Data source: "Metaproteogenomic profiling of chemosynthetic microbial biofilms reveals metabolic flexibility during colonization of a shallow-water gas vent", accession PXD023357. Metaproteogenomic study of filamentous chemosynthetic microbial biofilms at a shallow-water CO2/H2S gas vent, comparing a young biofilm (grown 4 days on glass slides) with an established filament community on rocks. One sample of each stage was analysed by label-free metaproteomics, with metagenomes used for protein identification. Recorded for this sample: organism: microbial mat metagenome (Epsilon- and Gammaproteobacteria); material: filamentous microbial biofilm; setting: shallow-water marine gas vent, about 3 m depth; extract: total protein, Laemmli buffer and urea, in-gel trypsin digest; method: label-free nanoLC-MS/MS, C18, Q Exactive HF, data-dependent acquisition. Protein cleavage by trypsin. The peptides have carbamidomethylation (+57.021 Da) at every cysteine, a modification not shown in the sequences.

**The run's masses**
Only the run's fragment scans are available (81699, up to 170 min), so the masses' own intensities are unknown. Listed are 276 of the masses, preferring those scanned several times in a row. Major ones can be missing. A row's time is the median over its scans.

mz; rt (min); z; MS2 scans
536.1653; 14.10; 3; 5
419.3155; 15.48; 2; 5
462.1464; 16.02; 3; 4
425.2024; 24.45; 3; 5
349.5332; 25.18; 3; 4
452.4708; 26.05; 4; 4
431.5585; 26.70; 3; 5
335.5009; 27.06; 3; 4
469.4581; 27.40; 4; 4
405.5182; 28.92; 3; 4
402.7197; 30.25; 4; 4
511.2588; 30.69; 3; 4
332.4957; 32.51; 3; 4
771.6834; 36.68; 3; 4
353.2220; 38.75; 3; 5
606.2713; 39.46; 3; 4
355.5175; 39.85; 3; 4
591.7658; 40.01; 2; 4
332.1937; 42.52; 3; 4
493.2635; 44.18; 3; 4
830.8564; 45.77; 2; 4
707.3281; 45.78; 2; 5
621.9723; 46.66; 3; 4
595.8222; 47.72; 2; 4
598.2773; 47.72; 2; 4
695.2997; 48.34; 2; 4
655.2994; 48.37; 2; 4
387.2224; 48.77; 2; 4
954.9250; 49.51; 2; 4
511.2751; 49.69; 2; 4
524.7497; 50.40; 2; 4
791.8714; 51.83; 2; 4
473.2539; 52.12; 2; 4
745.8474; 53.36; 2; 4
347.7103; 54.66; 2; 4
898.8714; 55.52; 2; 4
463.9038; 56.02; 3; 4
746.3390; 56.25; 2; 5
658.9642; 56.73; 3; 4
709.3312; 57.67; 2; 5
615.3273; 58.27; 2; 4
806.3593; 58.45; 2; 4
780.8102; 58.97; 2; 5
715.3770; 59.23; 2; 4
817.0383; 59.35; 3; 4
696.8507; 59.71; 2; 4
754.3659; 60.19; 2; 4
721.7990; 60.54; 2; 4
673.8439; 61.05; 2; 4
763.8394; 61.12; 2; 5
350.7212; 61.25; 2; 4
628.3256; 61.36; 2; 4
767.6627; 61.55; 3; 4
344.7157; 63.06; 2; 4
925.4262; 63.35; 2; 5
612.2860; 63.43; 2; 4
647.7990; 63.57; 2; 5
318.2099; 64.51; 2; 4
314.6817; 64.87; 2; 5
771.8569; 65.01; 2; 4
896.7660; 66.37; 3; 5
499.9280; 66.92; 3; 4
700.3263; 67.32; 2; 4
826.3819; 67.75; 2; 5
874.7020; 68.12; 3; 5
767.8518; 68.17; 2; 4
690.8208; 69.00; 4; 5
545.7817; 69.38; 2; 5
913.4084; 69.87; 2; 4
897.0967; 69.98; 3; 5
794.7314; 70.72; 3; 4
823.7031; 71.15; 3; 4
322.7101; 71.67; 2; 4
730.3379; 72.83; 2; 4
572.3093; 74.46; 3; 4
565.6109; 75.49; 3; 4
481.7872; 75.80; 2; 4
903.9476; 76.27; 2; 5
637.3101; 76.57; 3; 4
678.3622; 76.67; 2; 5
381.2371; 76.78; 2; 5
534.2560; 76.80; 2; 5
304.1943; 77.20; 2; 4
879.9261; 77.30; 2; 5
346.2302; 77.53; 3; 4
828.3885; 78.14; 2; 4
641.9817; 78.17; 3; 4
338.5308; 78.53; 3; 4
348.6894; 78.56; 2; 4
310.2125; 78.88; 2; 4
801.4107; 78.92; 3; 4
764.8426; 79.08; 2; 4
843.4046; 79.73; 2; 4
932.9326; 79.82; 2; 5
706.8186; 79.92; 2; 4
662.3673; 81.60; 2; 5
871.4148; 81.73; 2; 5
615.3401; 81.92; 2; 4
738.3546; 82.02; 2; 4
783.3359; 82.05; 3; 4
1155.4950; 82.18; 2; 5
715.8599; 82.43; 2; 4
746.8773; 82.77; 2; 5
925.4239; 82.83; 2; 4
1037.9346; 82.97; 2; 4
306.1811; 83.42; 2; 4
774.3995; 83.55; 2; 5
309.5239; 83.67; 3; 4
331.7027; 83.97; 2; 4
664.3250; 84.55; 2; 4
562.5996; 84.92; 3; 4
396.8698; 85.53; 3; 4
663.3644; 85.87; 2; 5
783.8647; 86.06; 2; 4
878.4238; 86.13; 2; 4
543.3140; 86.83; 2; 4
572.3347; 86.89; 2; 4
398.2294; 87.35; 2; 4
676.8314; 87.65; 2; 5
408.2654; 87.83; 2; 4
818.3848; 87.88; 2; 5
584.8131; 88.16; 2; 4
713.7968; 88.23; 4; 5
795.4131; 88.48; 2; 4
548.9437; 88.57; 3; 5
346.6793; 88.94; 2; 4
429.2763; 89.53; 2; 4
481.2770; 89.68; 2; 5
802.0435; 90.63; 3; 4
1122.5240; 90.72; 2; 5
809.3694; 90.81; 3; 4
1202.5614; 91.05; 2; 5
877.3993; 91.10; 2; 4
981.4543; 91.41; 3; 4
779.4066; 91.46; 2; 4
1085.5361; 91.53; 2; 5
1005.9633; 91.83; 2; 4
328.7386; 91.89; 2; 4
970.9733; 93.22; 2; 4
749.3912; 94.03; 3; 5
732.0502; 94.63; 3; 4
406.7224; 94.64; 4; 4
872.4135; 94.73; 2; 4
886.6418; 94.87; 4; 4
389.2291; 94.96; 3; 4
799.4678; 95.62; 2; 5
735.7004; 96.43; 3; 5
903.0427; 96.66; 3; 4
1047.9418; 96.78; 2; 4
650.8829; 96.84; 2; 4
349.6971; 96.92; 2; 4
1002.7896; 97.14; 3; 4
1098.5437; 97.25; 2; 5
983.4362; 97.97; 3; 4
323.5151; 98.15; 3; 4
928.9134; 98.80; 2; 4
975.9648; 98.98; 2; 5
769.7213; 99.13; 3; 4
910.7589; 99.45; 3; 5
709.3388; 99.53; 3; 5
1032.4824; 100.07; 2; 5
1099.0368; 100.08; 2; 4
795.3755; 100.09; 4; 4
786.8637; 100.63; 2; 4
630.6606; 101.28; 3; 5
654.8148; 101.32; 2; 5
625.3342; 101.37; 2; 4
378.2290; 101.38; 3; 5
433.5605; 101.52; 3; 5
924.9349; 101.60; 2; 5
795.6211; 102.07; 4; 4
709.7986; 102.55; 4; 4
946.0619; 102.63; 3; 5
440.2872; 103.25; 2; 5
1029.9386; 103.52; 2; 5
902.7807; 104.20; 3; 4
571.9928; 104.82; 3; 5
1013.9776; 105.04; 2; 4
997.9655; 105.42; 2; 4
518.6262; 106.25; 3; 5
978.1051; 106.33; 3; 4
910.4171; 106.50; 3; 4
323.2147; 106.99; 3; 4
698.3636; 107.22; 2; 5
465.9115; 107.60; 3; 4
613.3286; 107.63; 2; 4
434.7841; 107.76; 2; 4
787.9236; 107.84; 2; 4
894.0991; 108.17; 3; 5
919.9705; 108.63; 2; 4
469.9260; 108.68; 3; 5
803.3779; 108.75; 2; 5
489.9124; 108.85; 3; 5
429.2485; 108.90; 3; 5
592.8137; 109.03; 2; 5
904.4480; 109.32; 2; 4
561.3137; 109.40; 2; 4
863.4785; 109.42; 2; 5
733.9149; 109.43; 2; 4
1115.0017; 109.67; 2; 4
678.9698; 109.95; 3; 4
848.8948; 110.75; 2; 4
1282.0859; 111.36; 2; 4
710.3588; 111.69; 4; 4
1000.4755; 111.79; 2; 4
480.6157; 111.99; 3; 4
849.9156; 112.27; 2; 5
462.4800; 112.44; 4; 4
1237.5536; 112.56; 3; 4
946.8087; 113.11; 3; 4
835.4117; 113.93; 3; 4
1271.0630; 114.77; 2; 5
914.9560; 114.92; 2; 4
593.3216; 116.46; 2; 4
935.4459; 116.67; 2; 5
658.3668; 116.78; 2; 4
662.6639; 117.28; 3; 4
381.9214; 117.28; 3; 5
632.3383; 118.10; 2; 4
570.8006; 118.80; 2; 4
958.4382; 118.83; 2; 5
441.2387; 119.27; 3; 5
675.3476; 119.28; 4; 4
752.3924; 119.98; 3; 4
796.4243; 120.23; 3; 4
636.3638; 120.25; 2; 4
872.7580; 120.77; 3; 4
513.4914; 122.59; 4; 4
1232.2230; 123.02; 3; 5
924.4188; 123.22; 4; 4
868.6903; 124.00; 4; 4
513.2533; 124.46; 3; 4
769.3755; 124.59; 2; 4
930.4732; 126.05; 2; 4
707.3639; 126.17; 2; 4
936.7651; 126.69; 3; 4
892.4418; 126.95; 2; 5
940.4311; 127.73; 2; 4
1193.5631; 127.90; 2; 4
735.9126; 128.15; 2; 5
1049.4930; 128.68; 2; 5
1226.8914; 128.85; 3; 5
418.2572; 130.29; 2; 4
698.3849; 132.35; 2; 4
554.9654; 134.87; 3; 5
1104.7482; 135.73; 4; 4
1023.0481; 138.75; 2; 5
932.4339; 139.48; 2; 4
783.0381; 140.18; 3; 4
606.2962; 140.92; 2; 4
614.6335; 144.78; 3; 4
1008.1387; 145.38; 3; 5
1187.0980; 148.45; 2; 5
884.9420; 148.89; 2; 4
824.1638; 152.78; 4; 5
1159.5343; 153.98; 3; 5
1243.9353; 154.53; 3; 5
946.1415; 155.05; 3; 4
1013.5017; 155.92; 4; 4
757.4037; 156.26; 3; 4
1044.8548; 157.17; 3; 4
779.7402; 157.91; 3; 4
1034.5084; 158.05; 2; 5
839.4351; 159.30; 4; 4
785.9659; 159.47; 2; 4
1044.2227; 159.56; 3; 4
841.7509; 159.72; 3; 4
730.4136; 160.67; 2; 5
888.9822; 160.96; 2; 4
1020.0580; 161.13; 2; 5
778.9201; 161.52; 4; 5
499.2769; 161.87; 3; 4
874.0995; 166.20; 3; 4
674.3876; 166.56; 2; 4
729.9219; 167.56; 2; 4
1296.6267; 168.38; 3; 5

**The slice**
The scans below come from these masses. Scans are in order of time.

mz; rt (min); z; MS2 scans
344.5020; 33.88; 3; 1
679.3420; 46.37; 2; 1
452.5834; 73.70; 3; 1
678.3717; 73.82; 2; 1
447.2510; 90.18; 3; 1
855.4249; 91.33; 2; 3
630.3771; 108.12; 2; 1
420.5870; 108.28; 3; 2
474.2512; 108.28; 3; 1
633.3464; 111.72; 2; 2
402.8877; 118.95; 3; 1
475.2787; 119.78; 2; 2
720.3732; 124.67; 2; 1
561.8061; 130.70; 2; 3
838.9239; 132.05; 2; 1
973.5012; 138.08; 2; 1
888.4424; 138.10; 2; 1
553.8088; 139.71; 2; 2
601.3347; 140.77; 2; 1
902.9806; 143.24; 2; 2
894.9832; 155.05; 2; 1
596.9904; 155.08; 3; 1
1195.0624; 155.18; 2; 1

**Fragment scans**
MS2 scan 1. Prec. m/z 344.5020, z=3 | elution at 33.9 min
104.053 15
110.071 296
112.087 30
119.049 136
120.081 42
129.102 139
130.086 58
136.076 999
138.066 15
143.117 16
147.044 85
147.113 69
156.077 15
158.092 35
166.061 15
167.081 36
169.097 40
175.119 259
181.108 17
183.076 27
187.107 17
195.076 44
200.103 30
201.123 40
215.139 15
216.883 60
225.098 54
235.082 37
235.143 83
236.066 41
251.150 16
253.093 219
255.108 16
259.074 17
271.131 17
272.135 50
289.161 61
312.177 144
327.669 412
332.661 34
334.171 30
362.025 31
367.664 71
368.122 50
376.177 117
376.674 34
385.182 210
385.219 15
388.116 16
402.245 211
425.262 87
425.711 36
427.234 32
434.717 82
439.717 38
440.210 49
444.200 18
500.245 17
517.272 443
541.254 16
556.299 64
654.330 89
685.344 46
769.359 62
Peptide call: YVDHDLNR, secure
Assignments: y1 at 175.12; y2 at 289.16; y3 at 402.25; y4 at 517.27; y5 at 654.33; y5²⁺ at 327.67; y6 at 769.36; y6²⁺ at 385.18; y7²⁺ at 434.72; y1-NH3 at 158.09; y2-NH3 at 272.14; y3-NH3 at 385.22; y4-NH3 at 500.25; y6-H2O²⁺ at 376.18; y7-H2O²⁺ at 425.71; a2 at 235.14; internal-DH-CO at 225.10; internal-DH at 253.09; internal-DHD at 368.12; immonium H at 110.07; immonium R-NH3 at 112.09; immonium Y at 136.08

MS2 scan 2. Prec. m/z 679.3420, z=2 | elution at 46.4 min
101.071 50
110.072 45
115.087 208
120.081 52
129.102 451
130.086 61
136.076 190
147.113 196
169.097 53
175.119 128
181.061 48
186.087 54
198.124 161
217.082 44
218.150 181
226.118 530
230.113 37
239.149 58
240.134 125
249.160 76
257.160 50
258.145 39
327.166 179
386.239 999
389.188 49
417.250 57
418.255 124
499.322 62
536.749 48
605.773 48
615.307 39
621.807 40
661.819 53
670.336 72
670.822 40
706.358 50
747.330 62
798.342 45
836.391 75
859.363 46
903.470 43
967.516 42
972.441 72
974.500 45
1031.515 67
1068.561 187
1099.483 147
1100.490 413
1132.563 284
Peptide call: PQTGAEM[Oxidation]QIPAAK, secure
Assignments: y1 at 147.11; y2 at 218.15; y4 at 386.24; y5 at 499.32; y9 at 974.50; y10 at 1031.52; y11 at 1132.56; b2 at 226.12; b3 at 327.17; b8 at 859.36; b9 at 972.44; y1-H2O at 129.10; y1-NH3 at 130.09; y10-CH4SO at 967.52; y11-CH4SO at 1068.56; y12-H2O²⁺ at 621.81; a2 at 198.12; parent-H2O²⁺ at 670.34; parent-NH3²⁺ at 670.82; internal-PA at 169.10; internal-QT at 230.11; internal-PAA at 240.13; immonium Q at 101.07

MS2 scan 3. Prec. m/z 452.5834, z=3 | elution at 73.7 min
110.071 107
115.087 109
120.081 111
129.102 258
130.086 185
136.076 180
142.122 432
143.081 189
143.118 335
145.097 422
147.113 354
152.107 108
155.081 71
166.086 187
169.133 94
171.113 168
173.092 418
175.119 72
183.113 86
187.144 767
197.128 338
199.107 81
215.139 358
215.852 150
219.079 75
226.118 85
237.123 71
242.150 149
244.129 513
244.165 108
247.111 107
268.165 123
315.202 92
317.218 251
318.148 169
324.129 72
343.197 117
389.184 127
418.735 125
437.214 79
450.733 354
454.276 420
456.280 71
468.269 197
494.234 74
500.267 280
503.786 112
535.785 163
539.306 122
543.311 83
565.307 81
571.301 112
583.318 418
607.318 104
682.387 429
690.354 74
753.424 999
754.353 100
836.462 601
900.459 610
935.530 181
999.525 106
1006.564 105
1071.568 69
Peptide call: ITAAVM[Oxidation]AVEHGLK, secure
Assignments: y1 at 147.11; y3 at 317.22; y4 at 454.28; y5 at 583.32; y6 at 682.39; y7 at 753.42; y8 at 900.46; y8²⁺ at 450.73; y9 at 999.53; y9²⁺ at 500.27; y10²⁺ at 535.79; y11²⁺ at 571.30; b2 at 215.14; b5 at 456.28; y1-H2O at 129.10; y1-NH3 at 130.09; y5-H2O at 565.31; y8-CH4SO at 836.46; y8-CH4SO²⁺ at 418.74; y9-CH4SO at 935.53; y9-CH4SO²⁺ at 468.27; y10-CH4SO at 1006.56; y10-CH4SO²⁺ at 503.79; y11-CH4SO²⁺ at 539.31; b2-H2O at 197.13; b3-H2O at 268.17; a2 at 187.14; internal-AA-CO at 115.09; internal-AA at 143.08; internal-AV-CO at 143.12; internal-TA-CO at 145.10; internal-TA-H2O at 155.08; internal-AV at 171.11; internal-TA at 173.09; internal-M[Oxidation]A at 219.08; internal-TAA-H2O at 226.12; internal-AAV at 242.15; internal-TAA at 244.13; internal-VM[Oxidation] at 247.11; internal-AVM[Oxidation] at 318.15; internal-EHG at 324.13; internal-TAAV at 343.20; internal-AAVM[Oxidation] at 389.18; internal-AVEH at 437.21; immonium H at 110.07

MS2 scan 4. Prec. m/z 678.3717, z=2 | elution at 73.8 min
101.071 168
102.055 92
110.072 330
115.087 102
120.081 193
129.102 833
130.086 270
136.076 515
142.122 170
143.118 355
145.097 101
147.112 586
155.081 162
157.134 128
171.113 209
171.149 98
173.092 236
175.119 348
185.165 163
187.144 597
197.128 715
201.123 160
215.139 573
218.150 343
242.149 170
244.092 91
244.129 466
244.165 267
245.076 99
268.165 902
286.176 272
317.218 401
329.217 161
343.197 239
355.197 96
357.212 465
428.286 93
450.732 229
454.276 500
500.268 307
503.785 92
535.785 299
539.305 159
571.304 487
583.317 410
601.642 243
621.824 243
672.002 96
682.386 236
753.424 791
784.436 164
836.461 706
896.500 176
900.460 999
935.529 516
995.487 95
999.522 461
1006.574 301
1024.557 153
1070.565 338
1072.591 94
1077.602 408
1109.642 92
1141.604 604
Same neutral mass as scan 3, at another charge and at about the same time. Shared peaks include that scan's y6, y7, y8, y8²⁺, y9, y9²⁺, y10²⁺ and y11²⁺.
Peptide call: ITAAVM[Oxidation]AVEHGLK, secure
Assignments: y1 at 147.11; y3 at 317.22; y4 at 454.28; y5 at 583.32; y6 at 682.39; y7 at 753.42; y8 at 900.46; y8²⁺ at 450.73; y9 at 999.52; y9²⁺ at 500.27; y10 at 1070.57; y10²⁺ at 535.79; y11 at 1141.60; y11²⁺ at 571.30; y12²⁺ at 621.82; b2 at 215.14; b3 at 286.18; b4 at 357.21; y1-H2O at 129.10; y1-NH3 at 130.09; y8-CH4SO at 836.46; y9-CH4SO at 935.53; y10-CH4SO²⁺ at 503.79; y11-CH4SO at 1077.60; y11-CH4SO²⁺ at 539.31; b2-H2O at 197.13; b3-H2O at 268.17; a2 at 187.14; a4 at 329.22; internal-AV-CO at 143.12; internal-TA-CO at 145.10; internal-TA-H2O at 155.08; internal-AV at 171.11; internal-TA at 173.09; internal-AAV at 242.15; internal-TAA at 244.13; internal-TAAV at 343.20; immonium E at 102.06; immonium H at 110.07

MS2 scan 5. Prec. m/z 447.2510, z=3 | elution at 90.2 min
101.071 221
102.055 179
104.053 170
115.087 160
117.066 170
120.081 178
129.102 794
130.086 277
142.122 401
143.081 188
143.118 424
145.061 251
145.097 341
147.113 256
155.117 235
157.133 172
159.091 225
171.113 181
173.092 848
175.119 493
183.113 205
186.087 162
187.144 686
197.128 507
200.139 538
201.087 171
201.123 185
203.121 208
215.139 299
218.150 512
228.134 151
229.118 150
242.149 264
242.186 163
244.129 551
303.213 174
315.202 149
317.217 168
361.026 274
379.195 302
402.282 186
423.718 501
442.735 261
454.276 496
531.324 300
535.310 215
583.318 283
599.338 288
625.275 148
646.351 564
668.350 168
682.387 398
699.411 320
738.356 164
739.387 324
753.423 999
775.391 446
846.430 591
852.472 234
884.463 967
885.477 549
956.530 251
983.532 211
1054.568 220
Relative to scan 3, the neutral mass is about 16.00 Da lighter. Recurring here: that scan's b2, y1, y3, y4, y5, y6 and y7. Shifted by that mass, divided by the ion's charge: that scan's y8 to 884.46, y8²⁺ to 442.74, y9 to 983.53.
Peptide call: ITAAVMAVEHGLK, secure
Assignments: y1 at 147.11; y3 at 317.22; y4 at 454.28; y5 at 583.32; y6 at 682.39; y7 at 753.42; y8 at 884.46; y8²⁺ at 442.74; y9 at 983.53; y10 at 1054.57; b2 at 215.14; y1-H2O at 129.10; y1-NH3 at 130.09; y2-H2O at 242.19; b2-H2O at 197.13; a2 at 187.14; internal-AAV at 242.15; internal-TAA at 244.13; immonium E at 102.06; immonium M at 104.05

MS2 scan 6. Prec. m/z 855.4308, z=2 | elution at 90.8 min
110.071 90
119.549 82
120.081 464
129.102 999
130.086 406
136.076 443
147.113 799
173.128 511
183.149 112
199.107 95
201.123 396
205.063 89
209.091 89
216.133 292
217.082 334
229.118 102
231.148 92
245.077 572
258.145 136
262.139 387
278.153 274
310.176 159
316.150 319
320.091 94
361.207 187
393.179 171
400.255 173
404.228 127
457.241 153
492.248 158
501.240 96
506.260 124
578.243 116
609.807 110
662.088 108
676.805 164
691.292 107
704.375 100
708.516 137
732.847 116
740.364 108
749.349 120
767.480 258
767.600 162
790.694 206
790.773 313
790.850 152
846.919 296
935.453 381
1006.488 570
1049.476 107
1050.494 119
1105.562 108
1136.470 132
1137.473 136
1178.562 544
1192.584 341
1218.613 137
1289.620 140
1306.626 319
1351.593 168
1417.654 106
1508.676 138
Peptide call: KFQNSVASVQEMVDK, secure
Assignments: y1 at 147.11; y2 at 262.14; y3 at 361.21; y4 at 492.25; y6 at 749.35; y8 at 935.45; y9 at 1006.49; y10 at 1105.56; y11 at 1192.58; y12 at 1306.63; b3 at 404.23; b6 at 704.38; b11 at 1218.61; b11²⁺ at 609.81; y1-H2O at 129.10; y1-NH3 at 130.09; y13-NH3 at 1417.65; b4-NH3 at 501.24; parent-NH3²⁺ at 846.92; internal-SVA at 258.15; immonium F at 120.08

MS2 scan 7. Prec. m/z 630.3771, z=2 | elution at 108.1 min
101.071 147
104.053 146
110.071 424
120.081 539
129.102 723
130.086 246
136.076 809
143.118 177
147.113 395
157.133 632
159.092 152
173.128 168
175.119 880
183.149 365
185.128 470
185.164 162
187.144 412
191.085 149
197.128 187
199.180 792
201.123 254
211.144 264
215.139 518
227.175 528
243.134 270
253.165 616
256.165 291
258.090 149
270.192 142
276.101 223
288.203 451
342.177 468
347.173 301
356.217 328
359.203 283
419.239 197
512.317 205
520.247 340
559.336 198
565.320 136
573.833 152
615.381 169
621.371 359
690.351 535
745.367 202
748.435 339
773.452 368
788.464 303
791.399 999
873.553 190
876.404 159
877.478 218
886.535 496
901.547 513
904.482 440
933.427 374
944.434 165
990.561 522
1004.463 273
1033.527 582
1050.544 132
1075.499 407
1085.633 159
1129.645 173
Peptide call: IRLEYIIPSR, secure
Assignments: y1 at 175.12; y3 at 359.20; y6 at 748.44; y7 at 877.48; y8 at 990.56; y9²⁺ at 573.83; b2 at 270.19; b4 at 512.32; b6 at 788.46; b7 at 901.55; b9 at 1085.63; y3-NH3 at 342.18; y9-NH3 at 1129.65; y9-NH3²⁺ at 565.32; b2-NH3 at 253.17; a7 at 873.55; parent-H2O²⁺ at 621.37; immonium Y at 136.08

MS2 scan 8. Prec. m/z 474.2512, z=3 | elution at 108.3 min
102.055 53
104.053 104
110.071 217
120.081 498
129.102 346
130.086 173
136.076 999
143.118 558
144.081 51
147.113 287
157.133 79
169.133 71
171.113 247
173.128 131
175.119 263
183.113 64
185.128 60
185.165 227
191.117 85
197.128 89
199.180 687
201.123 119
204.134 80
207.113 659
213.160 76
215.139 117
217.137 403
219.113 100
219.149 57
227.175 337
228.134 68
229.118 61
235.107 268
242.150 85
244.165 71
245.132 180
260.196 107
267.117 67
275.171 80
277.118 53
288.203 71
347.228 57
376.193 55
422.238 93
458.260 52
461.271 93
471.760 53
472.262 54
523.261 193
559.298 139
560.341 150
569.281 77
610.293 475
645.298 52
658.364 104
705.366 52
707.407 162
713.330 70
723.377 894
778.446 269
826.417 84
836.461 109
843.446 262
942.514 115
Peptide call: AYMLVGQVHFAGK, secure
Assignments: y1 at 147.11; y2 at 204.13; y3 at 275.17; y4 at 422.24; y5 at 559.30; y6 at 658.36; y8 at 843.45; y9 at 942.51; y9²⁺ at 471.76; b2 at 235.11; y1-H2O at 129.10; y1-NH3 at 130.09; y8-NH3 at 826.42; a2 at 207.11; immonium M at 104.05; immonium H at 110.07; immonium F at 120.08; immonium Y at 136.08; y9²⁺+i at 472.26

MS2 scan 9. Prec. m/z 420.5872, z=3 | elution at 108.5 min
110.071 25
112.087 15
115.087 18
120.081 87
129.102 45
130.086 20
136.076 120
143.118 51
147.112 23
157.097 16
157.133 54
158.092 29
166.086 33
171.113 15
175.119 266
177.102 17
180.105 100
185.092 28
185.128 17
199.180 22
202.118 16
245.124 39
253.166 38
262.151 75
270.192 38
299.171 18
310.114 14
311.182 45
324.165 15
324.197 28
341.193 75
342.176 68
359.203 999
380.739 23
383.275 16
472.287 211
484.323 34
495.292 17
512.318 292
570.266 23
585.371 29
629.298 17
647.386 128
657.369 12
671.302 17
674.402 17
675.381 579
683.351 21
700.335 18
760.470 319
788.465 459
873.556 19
Same neutral mass as scan 7, at another charge and at about the same time. The peaks in common include scan 7's b2, b4, b6, y1 and y3.
Peptide call: IRLEYIIPSR, secure
Assignments: y1 at 175.12; y2 at 262.15; y3 at 359.20; y3²⁺ at 180.11; y4 at 472.29; y5 at 585.37; b2 at 270.19; b3 at 383.28; b4 at 512.32; b5 at 675.38; b6 at 788.47; y1-NH3 at 158.09; y2-NH3 at 245.12; y3-H2O at 341.19; y3-NH3 at 342.18; b2-NH3 at 253.17; b4-NH3 at 495.29; b5-H2O at 657.37; a4 at 484.32; a5 at 647.39; a6 at 760.47; internal-PS-CO at 157.10; internal-PS at 185.09; immonium R-NH3 at 112.09; immonium Y at 136.08

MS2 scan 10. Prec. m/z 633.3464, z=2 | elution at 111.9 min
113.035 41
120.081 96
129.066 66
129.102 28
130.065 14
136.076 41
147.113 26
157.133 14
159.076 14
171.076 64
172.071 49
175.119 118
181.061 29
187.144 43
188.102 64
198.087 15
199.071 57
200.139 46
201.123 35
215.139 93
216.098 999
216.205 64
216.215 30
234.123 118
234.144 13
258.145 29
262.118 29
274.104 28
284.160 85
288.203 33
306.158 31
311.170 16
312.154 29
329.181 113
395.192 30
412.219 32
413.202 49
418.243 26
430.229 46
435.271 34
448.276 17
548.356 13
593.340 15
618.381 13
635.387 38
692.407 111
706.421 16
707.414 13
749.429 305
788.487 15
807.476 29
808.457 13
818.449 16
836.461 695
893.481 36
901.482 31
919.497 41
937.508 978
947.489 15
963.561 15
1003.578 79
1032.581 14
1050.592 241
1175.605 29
Peptide call: TNITSGGSIFLR, secure
Assignments: y1 at 175.12; y2 at 288.20; y3 at 435.27; y4 at 548.36; y5 at 635.39; y6 at 692.41; y7 at 749.43; y8 at 836.46; y9 at 937.51; y10 at 1050.59; b2 at 216.10; b3 at 329.18; b4 at 430.23; y3-NH3 at 418.24; y8-H2O at 818.45; y9-H2O at 919.50; y10-H2O at 1032.58; b2-H2O at 198.09; b2-NH3 at 199.07; b3-H2O at 311.17; b3-NH3 at 312.15; b4-H2O at 412.22; b4-NH3 at 413.20; a2 at 188.10; internal-IT-CO at 187.14; internal-SI at 201.12; internal-IT at 215.14; internal-GSI at 258.15; immonium F at 120.08

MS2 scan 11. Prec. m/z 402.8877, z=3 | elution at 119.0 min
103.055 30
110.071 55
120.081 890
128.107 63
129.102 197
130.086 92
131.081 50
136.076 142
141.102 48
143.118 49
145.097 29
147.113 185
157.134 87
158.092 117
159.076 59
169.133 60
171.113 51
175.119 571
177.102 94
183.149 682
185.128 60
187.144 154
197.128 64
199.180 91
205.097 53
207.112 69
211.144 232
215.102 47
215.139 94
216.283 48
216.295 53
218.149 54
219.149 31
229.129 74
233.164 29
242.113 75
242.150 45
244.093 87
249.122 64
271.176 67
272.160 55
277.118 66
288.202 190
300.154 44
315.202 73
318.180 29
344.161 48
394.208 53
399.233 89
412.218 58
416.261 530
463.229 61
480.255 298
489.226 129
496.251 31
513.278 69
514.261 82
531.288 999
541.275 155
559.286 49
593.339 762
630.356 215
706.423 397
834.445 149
Peptide call: ASTLGFVDQLR, secure
Assignments: y1 at 175.12; y2 at 288.20; y3 at 416.26; y4 at 531.29; y5 at 630.36; y7 at 834.45; b2 at 159.08; y1-NH3 at 158.09; y2-NH3 at 271.18; y3-NH3 at 399.23; y4-H2O at 513.28; y4-NH3 at 514.26; b3-H2O at 242.11; b5-H2O at 412.22; b6-H2O at 559.29; a2 at 131.08; internal-LG-CO at 143.12; internal-LG at 171.11; internal-GF-CO at 177.10; internal-TL-CO at 187.14; internal-TL-H2O at 197.13; internal-GF at 205.10; internal-VD at 215.10; internal-TL at 215.14; internal-QL at 242.15; internal-DQ at 244.09; internal-TLG at 272.16; internal-LGF at 318.18; immonium F at 120.08

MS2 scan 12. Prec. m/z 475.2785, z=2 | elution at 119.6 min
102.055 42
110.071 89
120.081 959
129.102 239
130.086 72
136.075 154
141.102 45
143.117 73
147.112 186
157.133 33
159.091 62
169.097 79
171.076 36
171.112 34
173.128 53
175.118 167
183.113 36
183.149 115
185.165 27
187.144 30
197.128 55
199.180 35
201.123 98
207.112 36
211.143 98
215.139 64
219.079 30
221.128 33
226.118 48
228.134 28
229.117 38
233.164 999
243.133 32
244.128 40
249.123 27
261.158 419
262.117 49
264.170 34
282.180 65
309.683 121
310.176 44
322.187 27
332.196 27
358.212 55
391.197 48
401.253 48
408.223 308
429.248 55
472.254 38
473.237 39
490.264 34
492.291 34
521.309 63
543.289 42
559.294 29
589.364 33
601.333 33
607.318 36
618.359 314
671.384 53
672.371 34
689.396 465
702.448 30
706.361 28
Peptide call: FIAPIFNK, uncertain or FIAPLFNK, uncertain
Assignments under the best match: y1 at 147.11; y3 at 408.22; y4 at 521.31; y5 at 618.36; y5²⁺ at 309.68; b2 at 261.16; b3 at 332.20; b4 at 429.25; b6 at 689.40; y1-H2O at 129.10; y1-NH3 at 130.09; y2-NH3 at 244.13; y3-NH3 at 391.20; y5-NH3 at 601.33; y6-NH3 at 672.37; b6-H2O at 671.38; a2 at 233.16; a4 at 401.25; internal-AP-CO at 141.10; internal-AP at 169.10; internal-PI-CO at 183.15; internal-PI at 211.14; internal-FN at 262.12; internal-IAP at 282.18; internal-PIF at 358.21; internal-PIFN at 472.25; immonium F at 120.08

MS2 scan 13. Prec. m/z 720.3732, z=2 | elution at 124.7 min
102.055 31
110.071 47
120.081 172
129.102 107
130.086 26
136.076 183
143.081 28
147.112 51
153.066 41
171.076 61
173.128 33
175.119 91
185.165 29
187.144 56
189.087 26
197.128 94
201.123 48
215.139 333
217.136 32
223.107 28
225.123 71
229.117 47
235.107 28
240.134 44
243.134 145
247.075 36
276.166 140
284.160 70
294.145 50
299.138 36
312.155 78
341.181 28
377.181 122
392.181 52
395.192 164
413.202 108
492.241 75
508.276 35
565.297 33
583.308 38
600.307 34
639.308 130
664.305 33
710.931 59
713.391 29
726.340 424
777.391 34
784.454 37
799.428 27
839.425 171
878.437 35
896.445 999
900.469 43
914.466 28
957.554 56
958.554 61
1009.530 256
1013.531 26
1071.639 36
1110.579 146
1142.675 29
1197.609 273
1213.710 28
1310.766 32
Peptide call: ELSTLGLSFSETR, secure
Assignments: y1 at 175.12; y2 at 276.17; y4 at 492.24; y5 at 639.31; y6 at 726.34; y7 at 839.43; y8 at 896.45; y9 at 1009.53; y10 at 1110.58; y11 at 1197.61; b2 at 243.13; y8-H2O at 878.44; b2-H2O at 225.12; b3-H2O at 312.16; b4-H2O at 413.20; b6-H2O at 583.31; a1 at 102.06; a2 at 215.14; internal-ST-H2O at 171.08; internal-LS-CO at 173.13; internal-ST at 189.09; internal-LS at 201.12; internal-SF at 235.11; immonium F at 120.08

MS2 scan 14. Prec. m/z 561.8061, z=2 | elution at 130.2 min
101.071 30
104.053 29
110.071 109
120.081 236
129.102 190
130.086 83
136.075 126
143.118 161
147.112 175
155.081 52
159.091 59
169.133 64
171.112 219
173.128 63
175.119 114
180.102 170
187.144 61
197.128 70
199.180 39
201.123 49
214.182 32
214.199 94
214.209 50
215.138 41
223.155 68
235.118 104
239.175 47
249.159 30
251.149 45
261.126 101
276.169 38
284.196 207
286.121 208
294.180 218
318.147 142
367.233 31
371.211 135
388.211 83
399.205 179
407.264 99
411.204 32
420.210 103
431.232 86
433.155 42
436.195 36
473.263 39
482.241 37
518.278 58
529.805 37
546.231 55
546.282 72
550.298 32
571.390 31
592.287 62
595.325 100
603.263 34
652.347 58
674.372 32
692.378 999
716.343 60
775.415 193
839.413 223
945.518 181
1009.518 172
Peptide call: IGIM[Oxidation]PGMIFK, secure
Assignments: y1 at 147.11; y2 at 294.18; y3 at 407.26; y5 at 595.33; y6 at 692.38; y7 at 839.41; y7²⁺ at 420.21; y9 at 1009.52; b2 at 171.11; b3 at 284.20; b4 at 431.23; b7 at 716.34; y1-H2O at 129.10; y1-NH3 at 130.09; y2-H2O at 276.17; y7-CH4SO at 775.42; y7-CH4SO²⁺ at 388.21; y9-CH4SO at 945.52; b4-CH4SO at 367.23; b7-CH4SO at 652.35; a2 at 143.12; parent-CH4SO²⁺ at 529.81; internal-PG at 155.08; internal-IM[Oxidation] at 261.13; internal-PGM at 286.12; internal-GIM[Oxidation] at 318.15; internal-PGMI at 399.21; internal-M[Oxidation]PGM at 433.16; immonium M at 104.05; immonium F at 120.08

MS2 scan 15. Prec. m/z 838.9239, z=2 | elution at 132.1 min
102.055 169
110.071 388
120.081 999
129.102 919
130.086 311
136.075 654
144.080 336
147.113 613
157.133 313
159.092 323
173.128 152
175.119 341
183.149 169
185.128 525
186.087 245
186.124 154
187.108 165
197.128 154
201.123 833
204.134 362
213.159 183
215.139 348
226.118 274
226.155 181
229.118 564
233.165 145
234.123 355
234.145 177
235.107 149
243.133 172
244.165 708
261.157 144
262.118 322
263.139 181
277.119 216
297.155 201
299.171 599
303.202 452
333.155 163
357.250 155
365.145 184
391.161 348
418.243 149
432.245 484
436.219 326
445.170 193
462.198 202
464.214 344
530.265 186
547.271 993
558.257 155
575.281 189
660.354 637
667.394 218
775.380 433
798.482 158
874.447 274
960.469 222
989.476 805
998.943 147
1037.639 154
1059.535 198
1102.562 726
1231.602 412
Peptide call: no reliable match

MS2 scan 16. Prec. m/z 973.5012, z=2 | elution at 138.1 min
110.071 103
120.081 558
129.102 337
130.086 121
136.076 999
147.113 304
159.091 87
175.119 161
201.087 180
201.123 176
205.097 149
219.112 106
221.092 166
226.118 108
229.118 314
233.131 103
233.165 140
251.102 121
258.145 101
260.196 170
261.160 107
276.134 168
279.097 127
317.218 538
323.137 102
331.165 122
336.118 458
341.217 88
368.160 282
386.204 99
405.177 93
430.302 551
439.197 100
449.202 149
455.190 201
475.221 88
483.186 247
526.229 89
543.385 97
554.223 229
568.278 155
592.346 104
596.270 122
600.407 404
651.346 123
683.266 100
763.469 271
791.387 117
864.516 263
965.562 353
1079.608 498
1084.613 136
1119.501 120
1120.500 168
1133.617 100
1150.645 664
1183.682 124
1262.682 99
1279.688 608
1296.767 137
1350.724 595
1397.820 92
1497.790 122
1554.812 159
Peptide call: IDYGFAEANTTYGIIGIK, secure
Assignments: y1 at 147.11; y2 at 260.20; y3 at 317.22; y4 at 430.30; y5 at 543.39; y6 at 600.41; y7 at 763.47; y8 at 864.52; y9 at 965.56; y10 at 1079.61; y11 at 1150.65; y12 at 1279.69; y13 at 1350.72; y14 at 1497.79; y15 at 1554.81; b2 at 229.12; b4 at 449.20; b5 at 596.27; y1-H2O at 129.10; y1-NH3 at 130.09; y11-NH3 at 1133.62; a2 at 201.12; a5 at 568.28; internal-AE at 201.09; internal-GF at 205.10; internal-FA at 219.11; internal-YG at 221.09; internal-DY-CO at 251.10; internal-GFA at 276.13; internal-DY at 279.10; internal-DYG at 336.12; internal-GIIG at 341.22; internal-YGF at 368.16; internal-GFAE at 405.18; internal-YGFA at 439.20; internal-DYGF at 483.19; immonium F at 120.08; immonium Y at 136.08

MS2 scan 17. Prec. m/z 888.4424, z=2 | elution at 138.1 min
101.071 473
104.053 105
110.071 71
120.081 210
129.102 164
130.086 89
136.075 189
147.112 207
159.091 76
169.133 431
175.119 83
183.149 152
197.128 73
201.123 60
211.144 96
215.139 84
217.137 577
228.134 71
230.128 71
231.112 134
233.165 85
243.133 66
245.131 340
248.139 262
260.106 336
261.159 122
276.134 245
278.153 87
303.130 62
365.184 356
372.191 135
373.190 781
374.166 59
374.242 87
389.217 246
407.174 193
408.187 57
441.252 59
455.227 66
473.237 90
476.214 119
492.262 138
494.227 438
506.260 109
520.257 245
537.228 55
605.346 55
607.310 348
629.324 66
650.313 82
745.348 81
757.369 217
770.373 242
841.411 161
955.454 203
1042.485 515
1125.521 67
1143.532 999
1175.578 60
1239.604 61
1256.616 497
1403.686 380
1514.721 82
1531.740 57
Peptide call: LMQFLTSNAYIESMK, secure
Assignments: y1 at 147.11; y2 at 278.15; y3 at 365.18; y4 at 494.23; y5 at 607.31; y6 at 770.37; y7 at 841.41; y8 at 955.45; y9 at 1042.49; y10 at 1143.53; y11 at 1256.62; y12 at 1403.69; y13 at 1531.74; b2 at 245.13; b3 at 373.19; b4 at 520.26; y1-H2O at 129.10; y1-NH3 at 130.09; y4-H2O at 476.21; y10-H2O at 1125.52; y13-NH3 at 1514.72; y13-H2O²⁺ at 757.37; a2 at 217.14; a4 at 492.26; internal-LT-H2O at 197.13; internal-LT at 215.14; internal-FL-CO at 233.17; internal-IE at 243.13; internal-QF-CO at 248.14; internal-MQ at 260.11; internal-FL at 261.16; internal-QF at 276.13; internal-TSN at 303.13; internal-TSNA at 374.17; internal-QFL at 389.22; internal-MQF at 407.17; immonium Q at 101.07; immonium M at 104.05; immonium F at 120.08; immonium Y at 136.08

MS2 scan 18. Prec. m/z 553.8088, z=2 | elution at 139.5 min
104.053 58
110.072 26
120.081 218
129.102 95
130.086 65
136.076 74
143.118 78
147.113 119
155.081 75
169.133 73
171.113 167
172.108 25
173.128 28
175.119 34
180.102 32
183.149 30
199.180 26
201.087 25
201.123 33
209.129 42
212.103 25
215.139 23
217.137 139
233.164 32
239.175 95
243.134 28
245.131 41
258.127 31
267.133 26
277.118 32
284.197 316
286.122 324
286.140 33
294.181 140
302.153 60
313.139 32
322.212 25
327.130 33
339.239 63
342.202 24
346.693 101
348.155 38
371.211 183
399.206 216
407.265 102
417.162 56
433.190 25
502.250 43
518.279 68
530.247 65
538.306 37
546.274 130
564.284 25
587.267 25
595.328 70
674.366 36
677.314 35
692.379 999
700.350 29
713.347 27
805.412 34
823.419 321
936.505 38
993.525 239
Relative to scan 14, this peptide measures about 15.99 Da lighter. The peaks in common include that scan's b2, b3, y1, y2, y3, y5 and y6. Shifted by that mass: that scan's b7 to 700.35, y7 to 823.42, y9 to 993.53.
Peptide call: IGIMPGMIFK, secure
Assignments: y1 at 147.11; y2 at 294.18; y3 at 407.27; y4 at 538.31; y5 at 595.33; y6 at 692.38; y6²⁺ at 346.69; y7 at 823.42; y8 at 936.51; y9 at 993.53; b2 at 171.11; b3 at 284.20; b7 at 700.35; y1-H2O at 129.10; y1-NH3 at 130.09; a2 at 143.12; internal-PG at 155.08; internal-IM-CO at 217.14; internal-IM at 245.13; internal-MPG at 286.12; internal-GIM at 302.15; internal-GIMP at 399.21; internal-MPGM at 417.16; internal-PGMIF at 546.27; immonium M at 104.05; immonium F at 120.08

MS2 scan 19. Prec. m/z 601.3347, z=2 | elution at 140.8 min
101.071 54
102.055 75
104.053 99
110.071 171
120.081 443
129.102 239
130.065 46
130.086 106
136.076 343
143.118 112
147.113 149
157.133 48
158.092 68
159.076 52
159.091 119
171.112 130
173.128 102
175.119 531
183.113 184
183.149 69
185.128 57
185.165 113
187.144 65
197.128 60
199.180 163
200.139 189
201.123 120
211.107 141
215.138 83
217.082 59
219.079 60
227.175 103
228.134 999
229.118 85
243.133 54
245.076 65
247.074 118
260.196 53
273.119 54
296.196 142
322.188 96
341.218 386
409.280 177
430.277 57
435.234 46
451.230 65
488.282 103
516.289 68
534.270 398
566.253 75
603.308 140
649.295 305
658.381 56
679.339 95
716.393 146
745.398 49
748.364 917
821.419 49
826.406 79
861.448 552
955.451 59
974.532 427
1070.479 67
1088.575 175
Peptide call: INLIVDMIDR, secure
Assignments: y1 at 175.12; y4 at 534.27; y5 at 649.30; y6 at 748.36; y7 at 861.45; y8 at 974.53; y9 at 1088.58; b2 at 228.13; b3 at 341.22; y1-NH3 at 158.09; y2-NH3 at 273.12; b2-NH3 at 211.11; a2 at 200.14; internal-LI-CO at 199.18; internal-ID-CO at 201.12; internal-DM-CO at 219.08; internal-LI at 227.18; internal-ID at 229.12; internal-DM at 247.07; immonium M at 104.05

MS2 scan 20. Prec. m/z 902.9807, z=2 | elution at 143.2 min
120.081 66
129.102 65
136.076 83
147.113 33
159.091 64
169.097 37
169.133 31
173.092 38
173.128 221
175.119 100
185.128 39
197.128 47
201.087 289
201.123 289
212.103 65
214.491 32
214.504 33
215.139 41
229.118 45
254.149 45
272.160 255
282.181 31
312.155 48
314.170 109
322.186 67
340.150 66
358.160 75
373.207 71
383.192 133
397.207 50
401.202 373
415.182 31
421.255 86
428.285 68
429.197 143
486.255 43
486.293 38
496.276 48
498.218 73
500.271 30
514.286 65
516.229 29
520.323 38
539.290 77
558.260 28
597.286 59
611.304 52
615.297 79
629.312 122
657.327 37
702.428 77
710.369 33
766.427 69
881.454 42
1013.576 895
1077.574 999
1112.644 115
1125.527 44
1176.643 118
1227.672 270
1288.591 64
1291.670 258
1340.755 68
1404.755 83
Peptide call: SLAEIDVPVDM[Oxidation]VVVFR, secure
Assignments: y1 at 175.12; y2 at 322.19; y3 at 421.26; y4 at 520.32; y6 at 766.43; y7 at 881.45; y9 at 1077.57; y9²⁺ at 539.29; y10 at 1176.64; y11 at 1291.67; y12 at 1404.76; b2 at 201.12; b3 at 272.16; b4 at 401.20; b5 at 514.29; b6 at 629.31; y6-CH4SO at 702.43; y9-CH4SO at 1013.58; y10-CH4SO at 1112.64; y11-CH4SO at 1227.67; y12-CH4SO at 1340.76; b3-H2O at 254.15; b4-H2O at 383.19; b5-H2O at 496.28; b6-H2O at 611.30; b7-H2O at 710.37; a2 at 173.13; a4 at 373.21; a5 at 486.29; internal-VP-CO at 169.13; internal-AE-CO at 173.09; internal-LA at 185.13; internal-VP at 197.13; internal-AE at 201.09; internal-ID at 229.12; internal-DVP at 312.16; internal-LAE at 314.17; internal-EID-H2O at 340.15; internal-EID at 358.16; internal-AEID at 429.20; internal-PVDM[Oxidation]V at 558.26; internal-PVDM[Oxidation]VV at 657.33; immonium F at 120.08

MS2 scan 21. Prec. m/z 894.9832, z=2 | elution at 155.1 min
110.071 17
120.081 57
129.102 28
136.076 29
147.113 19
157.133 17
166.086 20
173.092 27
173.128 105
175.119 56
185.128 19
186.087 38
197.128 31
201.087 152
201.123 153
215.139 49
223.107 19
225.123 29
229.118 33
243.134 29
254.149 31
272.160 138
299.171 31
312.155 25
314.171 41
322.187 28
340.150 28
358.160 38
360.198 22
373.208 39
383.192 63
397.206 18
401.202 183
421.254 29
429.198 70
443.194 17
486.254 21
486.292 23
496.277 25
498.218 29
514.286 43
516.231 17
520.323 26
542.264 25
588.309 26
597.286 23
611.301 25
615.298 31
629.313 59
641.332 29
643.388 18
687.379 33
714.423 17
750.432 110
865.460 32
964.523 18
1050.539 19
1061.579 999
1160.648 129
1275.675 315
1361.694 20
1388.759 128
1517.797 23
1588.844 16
Compared with scan 20, the neutral mass is about 15.99 Da lighter. Recurring here: that scan's b3, b4, b5, b6, y1, y2, y3 and y4. Shifted by that mass: that scan's y6 to 750.43, y7 to 865.46, y9 to 1061.58, y10 to 1160.65, y11 to 1275.68.
Peptide call: SLAEIDVPVDMVVVFR, secure
Assignments: y1 at 175.12; y2 at 322.19; y3 at 421.25; y4 at 520.32; y6 at 750.43; y7 at 865.46; y8 at 964.52; y9 at 1061.58; y10 at 1160.65; y11 at 1275.68; y12 at 1388.76; y13 at 1517.80; y14 at 1588.84; b2 at 201.12; b3 at 272.16; b4 at 401.20; b5 at 514.29; b6 at 629.31; b3-H2O at 254.15; b4-H2O at 383.19; b5-H2O at 496.28; b6-H2O at 611.30; a2 at 173.13; a4 at 373.21; a5 at 486.29; internal-LA-CO at 157.13; internal-AE-CO at 173.09; internal-LA at 185.13; internal-VP at 197.13; internal-AE at 201.09; internal-EI-CO at 215.14; internal-EI-H2O at 225.12; internal-ID at 229.12; internal-EI at 243.13; internal-DVP at 312.16; internal-LAE at 314.17; internal-EID-H2O at 340.15; internal-EID at 358.16; internal-AEID at 429.20; internal-PVDM at 443.19; internal-PVDMV at 542.26; internal-PVDMVV at 641.33; immonium F at 120.08

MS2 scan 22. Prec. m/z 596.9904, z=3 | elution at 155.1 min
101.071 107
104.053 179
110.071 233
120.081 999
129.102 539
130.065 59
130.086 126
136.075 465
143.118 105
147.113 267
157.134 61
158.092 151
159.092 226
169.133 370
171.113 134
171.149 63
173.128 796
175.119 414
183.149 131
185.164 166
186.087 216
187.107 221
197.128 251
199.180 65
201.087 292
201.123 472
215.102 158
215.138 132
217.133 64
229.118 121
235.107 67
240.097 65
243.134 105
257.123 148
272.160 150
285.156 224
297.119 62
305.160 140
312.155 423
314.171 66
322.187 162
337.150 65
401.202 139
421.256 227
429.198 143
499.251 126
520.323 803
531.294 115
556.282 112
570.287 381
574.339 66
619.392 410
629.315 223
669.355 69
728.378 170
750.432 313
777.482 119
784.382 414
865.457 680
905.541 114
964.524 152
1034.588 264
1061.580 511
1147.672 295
The same neutral mass as scan 21, in a different charge state and at about the same time. The peaks in common include scan 21's y1, y2, y3, y4, y6, y7, y8 and y9.
Peptide call: SLAEIDVPVDMVVVFR, secure
Assignments: y1 at 175.12; y2 at 322.19; y3 at 421.26; y4 at 520.32; y5 at 619.39; y6 at 750.43; y7 at 865.46; y8 at 964.52; y9 at 1061.58; y9²⁺ at 531.29; b2 at 201.12; b3 at 272.16; b4 at 401.20; b6 at 629.32; b7 at 728.38; y1-NH3 at 158.09; y2-NH3 at 305.16; a2 at 173.13; internal-VP-CO at 169.13; internal-DV-CO at 187.11; internal-VP at 197.13; internal-AE at 201.09; internal-DV at 215.10; internal-EI-CO at 215.14; internal-ID at 229.12; internal-EI at 243.13; internal-DVP at 312.16; internal-LAE at 314.17; internal-AEID at 429.20; immonium M at 104.05; immonium F at 120.08

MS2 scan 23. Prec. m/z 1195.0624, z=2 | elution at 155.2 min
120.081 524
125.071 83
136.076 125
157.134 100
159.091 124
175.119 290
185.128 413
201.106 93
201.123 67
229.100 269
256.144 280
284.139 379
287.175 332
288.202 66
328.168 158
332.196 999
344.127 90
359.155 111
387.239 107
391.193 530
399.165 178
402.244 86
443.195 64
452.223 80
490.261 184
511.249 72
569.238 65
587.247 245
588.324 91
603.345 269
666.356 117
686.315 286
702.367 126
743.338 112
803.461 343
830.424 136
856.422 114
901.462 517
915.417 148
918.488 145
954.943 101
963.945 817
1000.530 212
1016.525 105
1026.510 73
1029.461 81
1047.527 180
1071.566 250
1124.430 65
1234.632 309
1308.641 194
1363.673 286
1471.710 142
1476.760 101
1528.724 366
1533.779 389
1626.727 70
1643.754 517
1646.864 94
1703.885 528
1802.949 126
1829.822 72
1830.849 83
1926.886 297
Peptide call: IAFMPWN[Deamidated]GYNFEDSILVSER, secure
Assignments: y1 at 175.12; y3 at 391.19; y4 at 490.26; y5 at 603.35; y7 at 803.46; y8 at 918.49; y9 at 1047.53; y11 at 1308.64; y12 at 1471.71; y13 at 1528.72; y14 at 1643.75; y15 at 1829.82; y15²⁺ at 915.42; y16 at 1926.89; y16²⁺ at 963.95; y17²⁺ at 1029.46; b2 at 185.13; b3 at 332.20; y8-NH3 at 901.46; y14-NH3 at 1626.73; y16-H2O²⁺ at 954.94; a2 at 157.13; internal-MP-CO at 201.11; internal-SI at 201.12; internal-MP at 229.10; internal-PW-CO at 256.14; internal-PW at 284.14; internal-PWN[Deamidated] at 399.17; immonium F at 120.08; immonium Y at 136.08; immonium W at 159.09

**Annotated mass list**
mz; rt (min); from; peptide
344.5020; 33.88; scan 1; YVDHDLNR
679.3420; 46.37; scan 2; PQTGAEM[Oxidation]QIPAAK
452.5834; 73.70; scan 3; ITAAVM[Oxidation]AVEHGLK
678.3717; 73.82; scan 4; ITAAVM[Oxidation]AVEHGLK
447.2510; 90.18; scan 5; ITAAVMAVEHGLK
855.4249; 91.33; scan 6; KFQNSVASVQEMVDK
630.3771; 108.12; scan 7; IRLEYIIPSR
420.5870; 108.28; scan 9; IRLEYIIPSR
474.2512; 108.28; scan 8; AYMLVGQVHFAGK
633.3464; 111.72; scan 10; TNITSGGSIFLR
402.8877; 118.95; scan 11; ASTLGFVDQLR
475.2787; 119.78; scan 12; FIAPIFNK (I or L uncertain)
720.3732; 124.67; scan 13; ELSTLGLSFSETR
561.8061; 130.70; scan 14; IGIM[Oxidation]PGMIFK
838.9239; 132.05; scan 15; not assigned
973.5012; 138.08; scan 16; IDYGFAEANTTYGIIGIK
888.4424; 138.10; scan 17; LMQFLTSNAYIESMK
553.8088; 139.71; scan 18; IGIMPGMIFK
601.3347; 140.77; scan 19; INLIVDMIDR
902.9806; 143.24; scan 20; SLAEIDVPVDM[Oxidation]VVVFR
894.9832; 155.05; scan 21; SLAEIDVPVDMVVVFR
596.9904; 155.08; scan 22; SLAEIDVPVDMVVVFR
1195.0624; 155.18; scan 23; IAFMPWN[Deamidated]GYNFEDSILVSER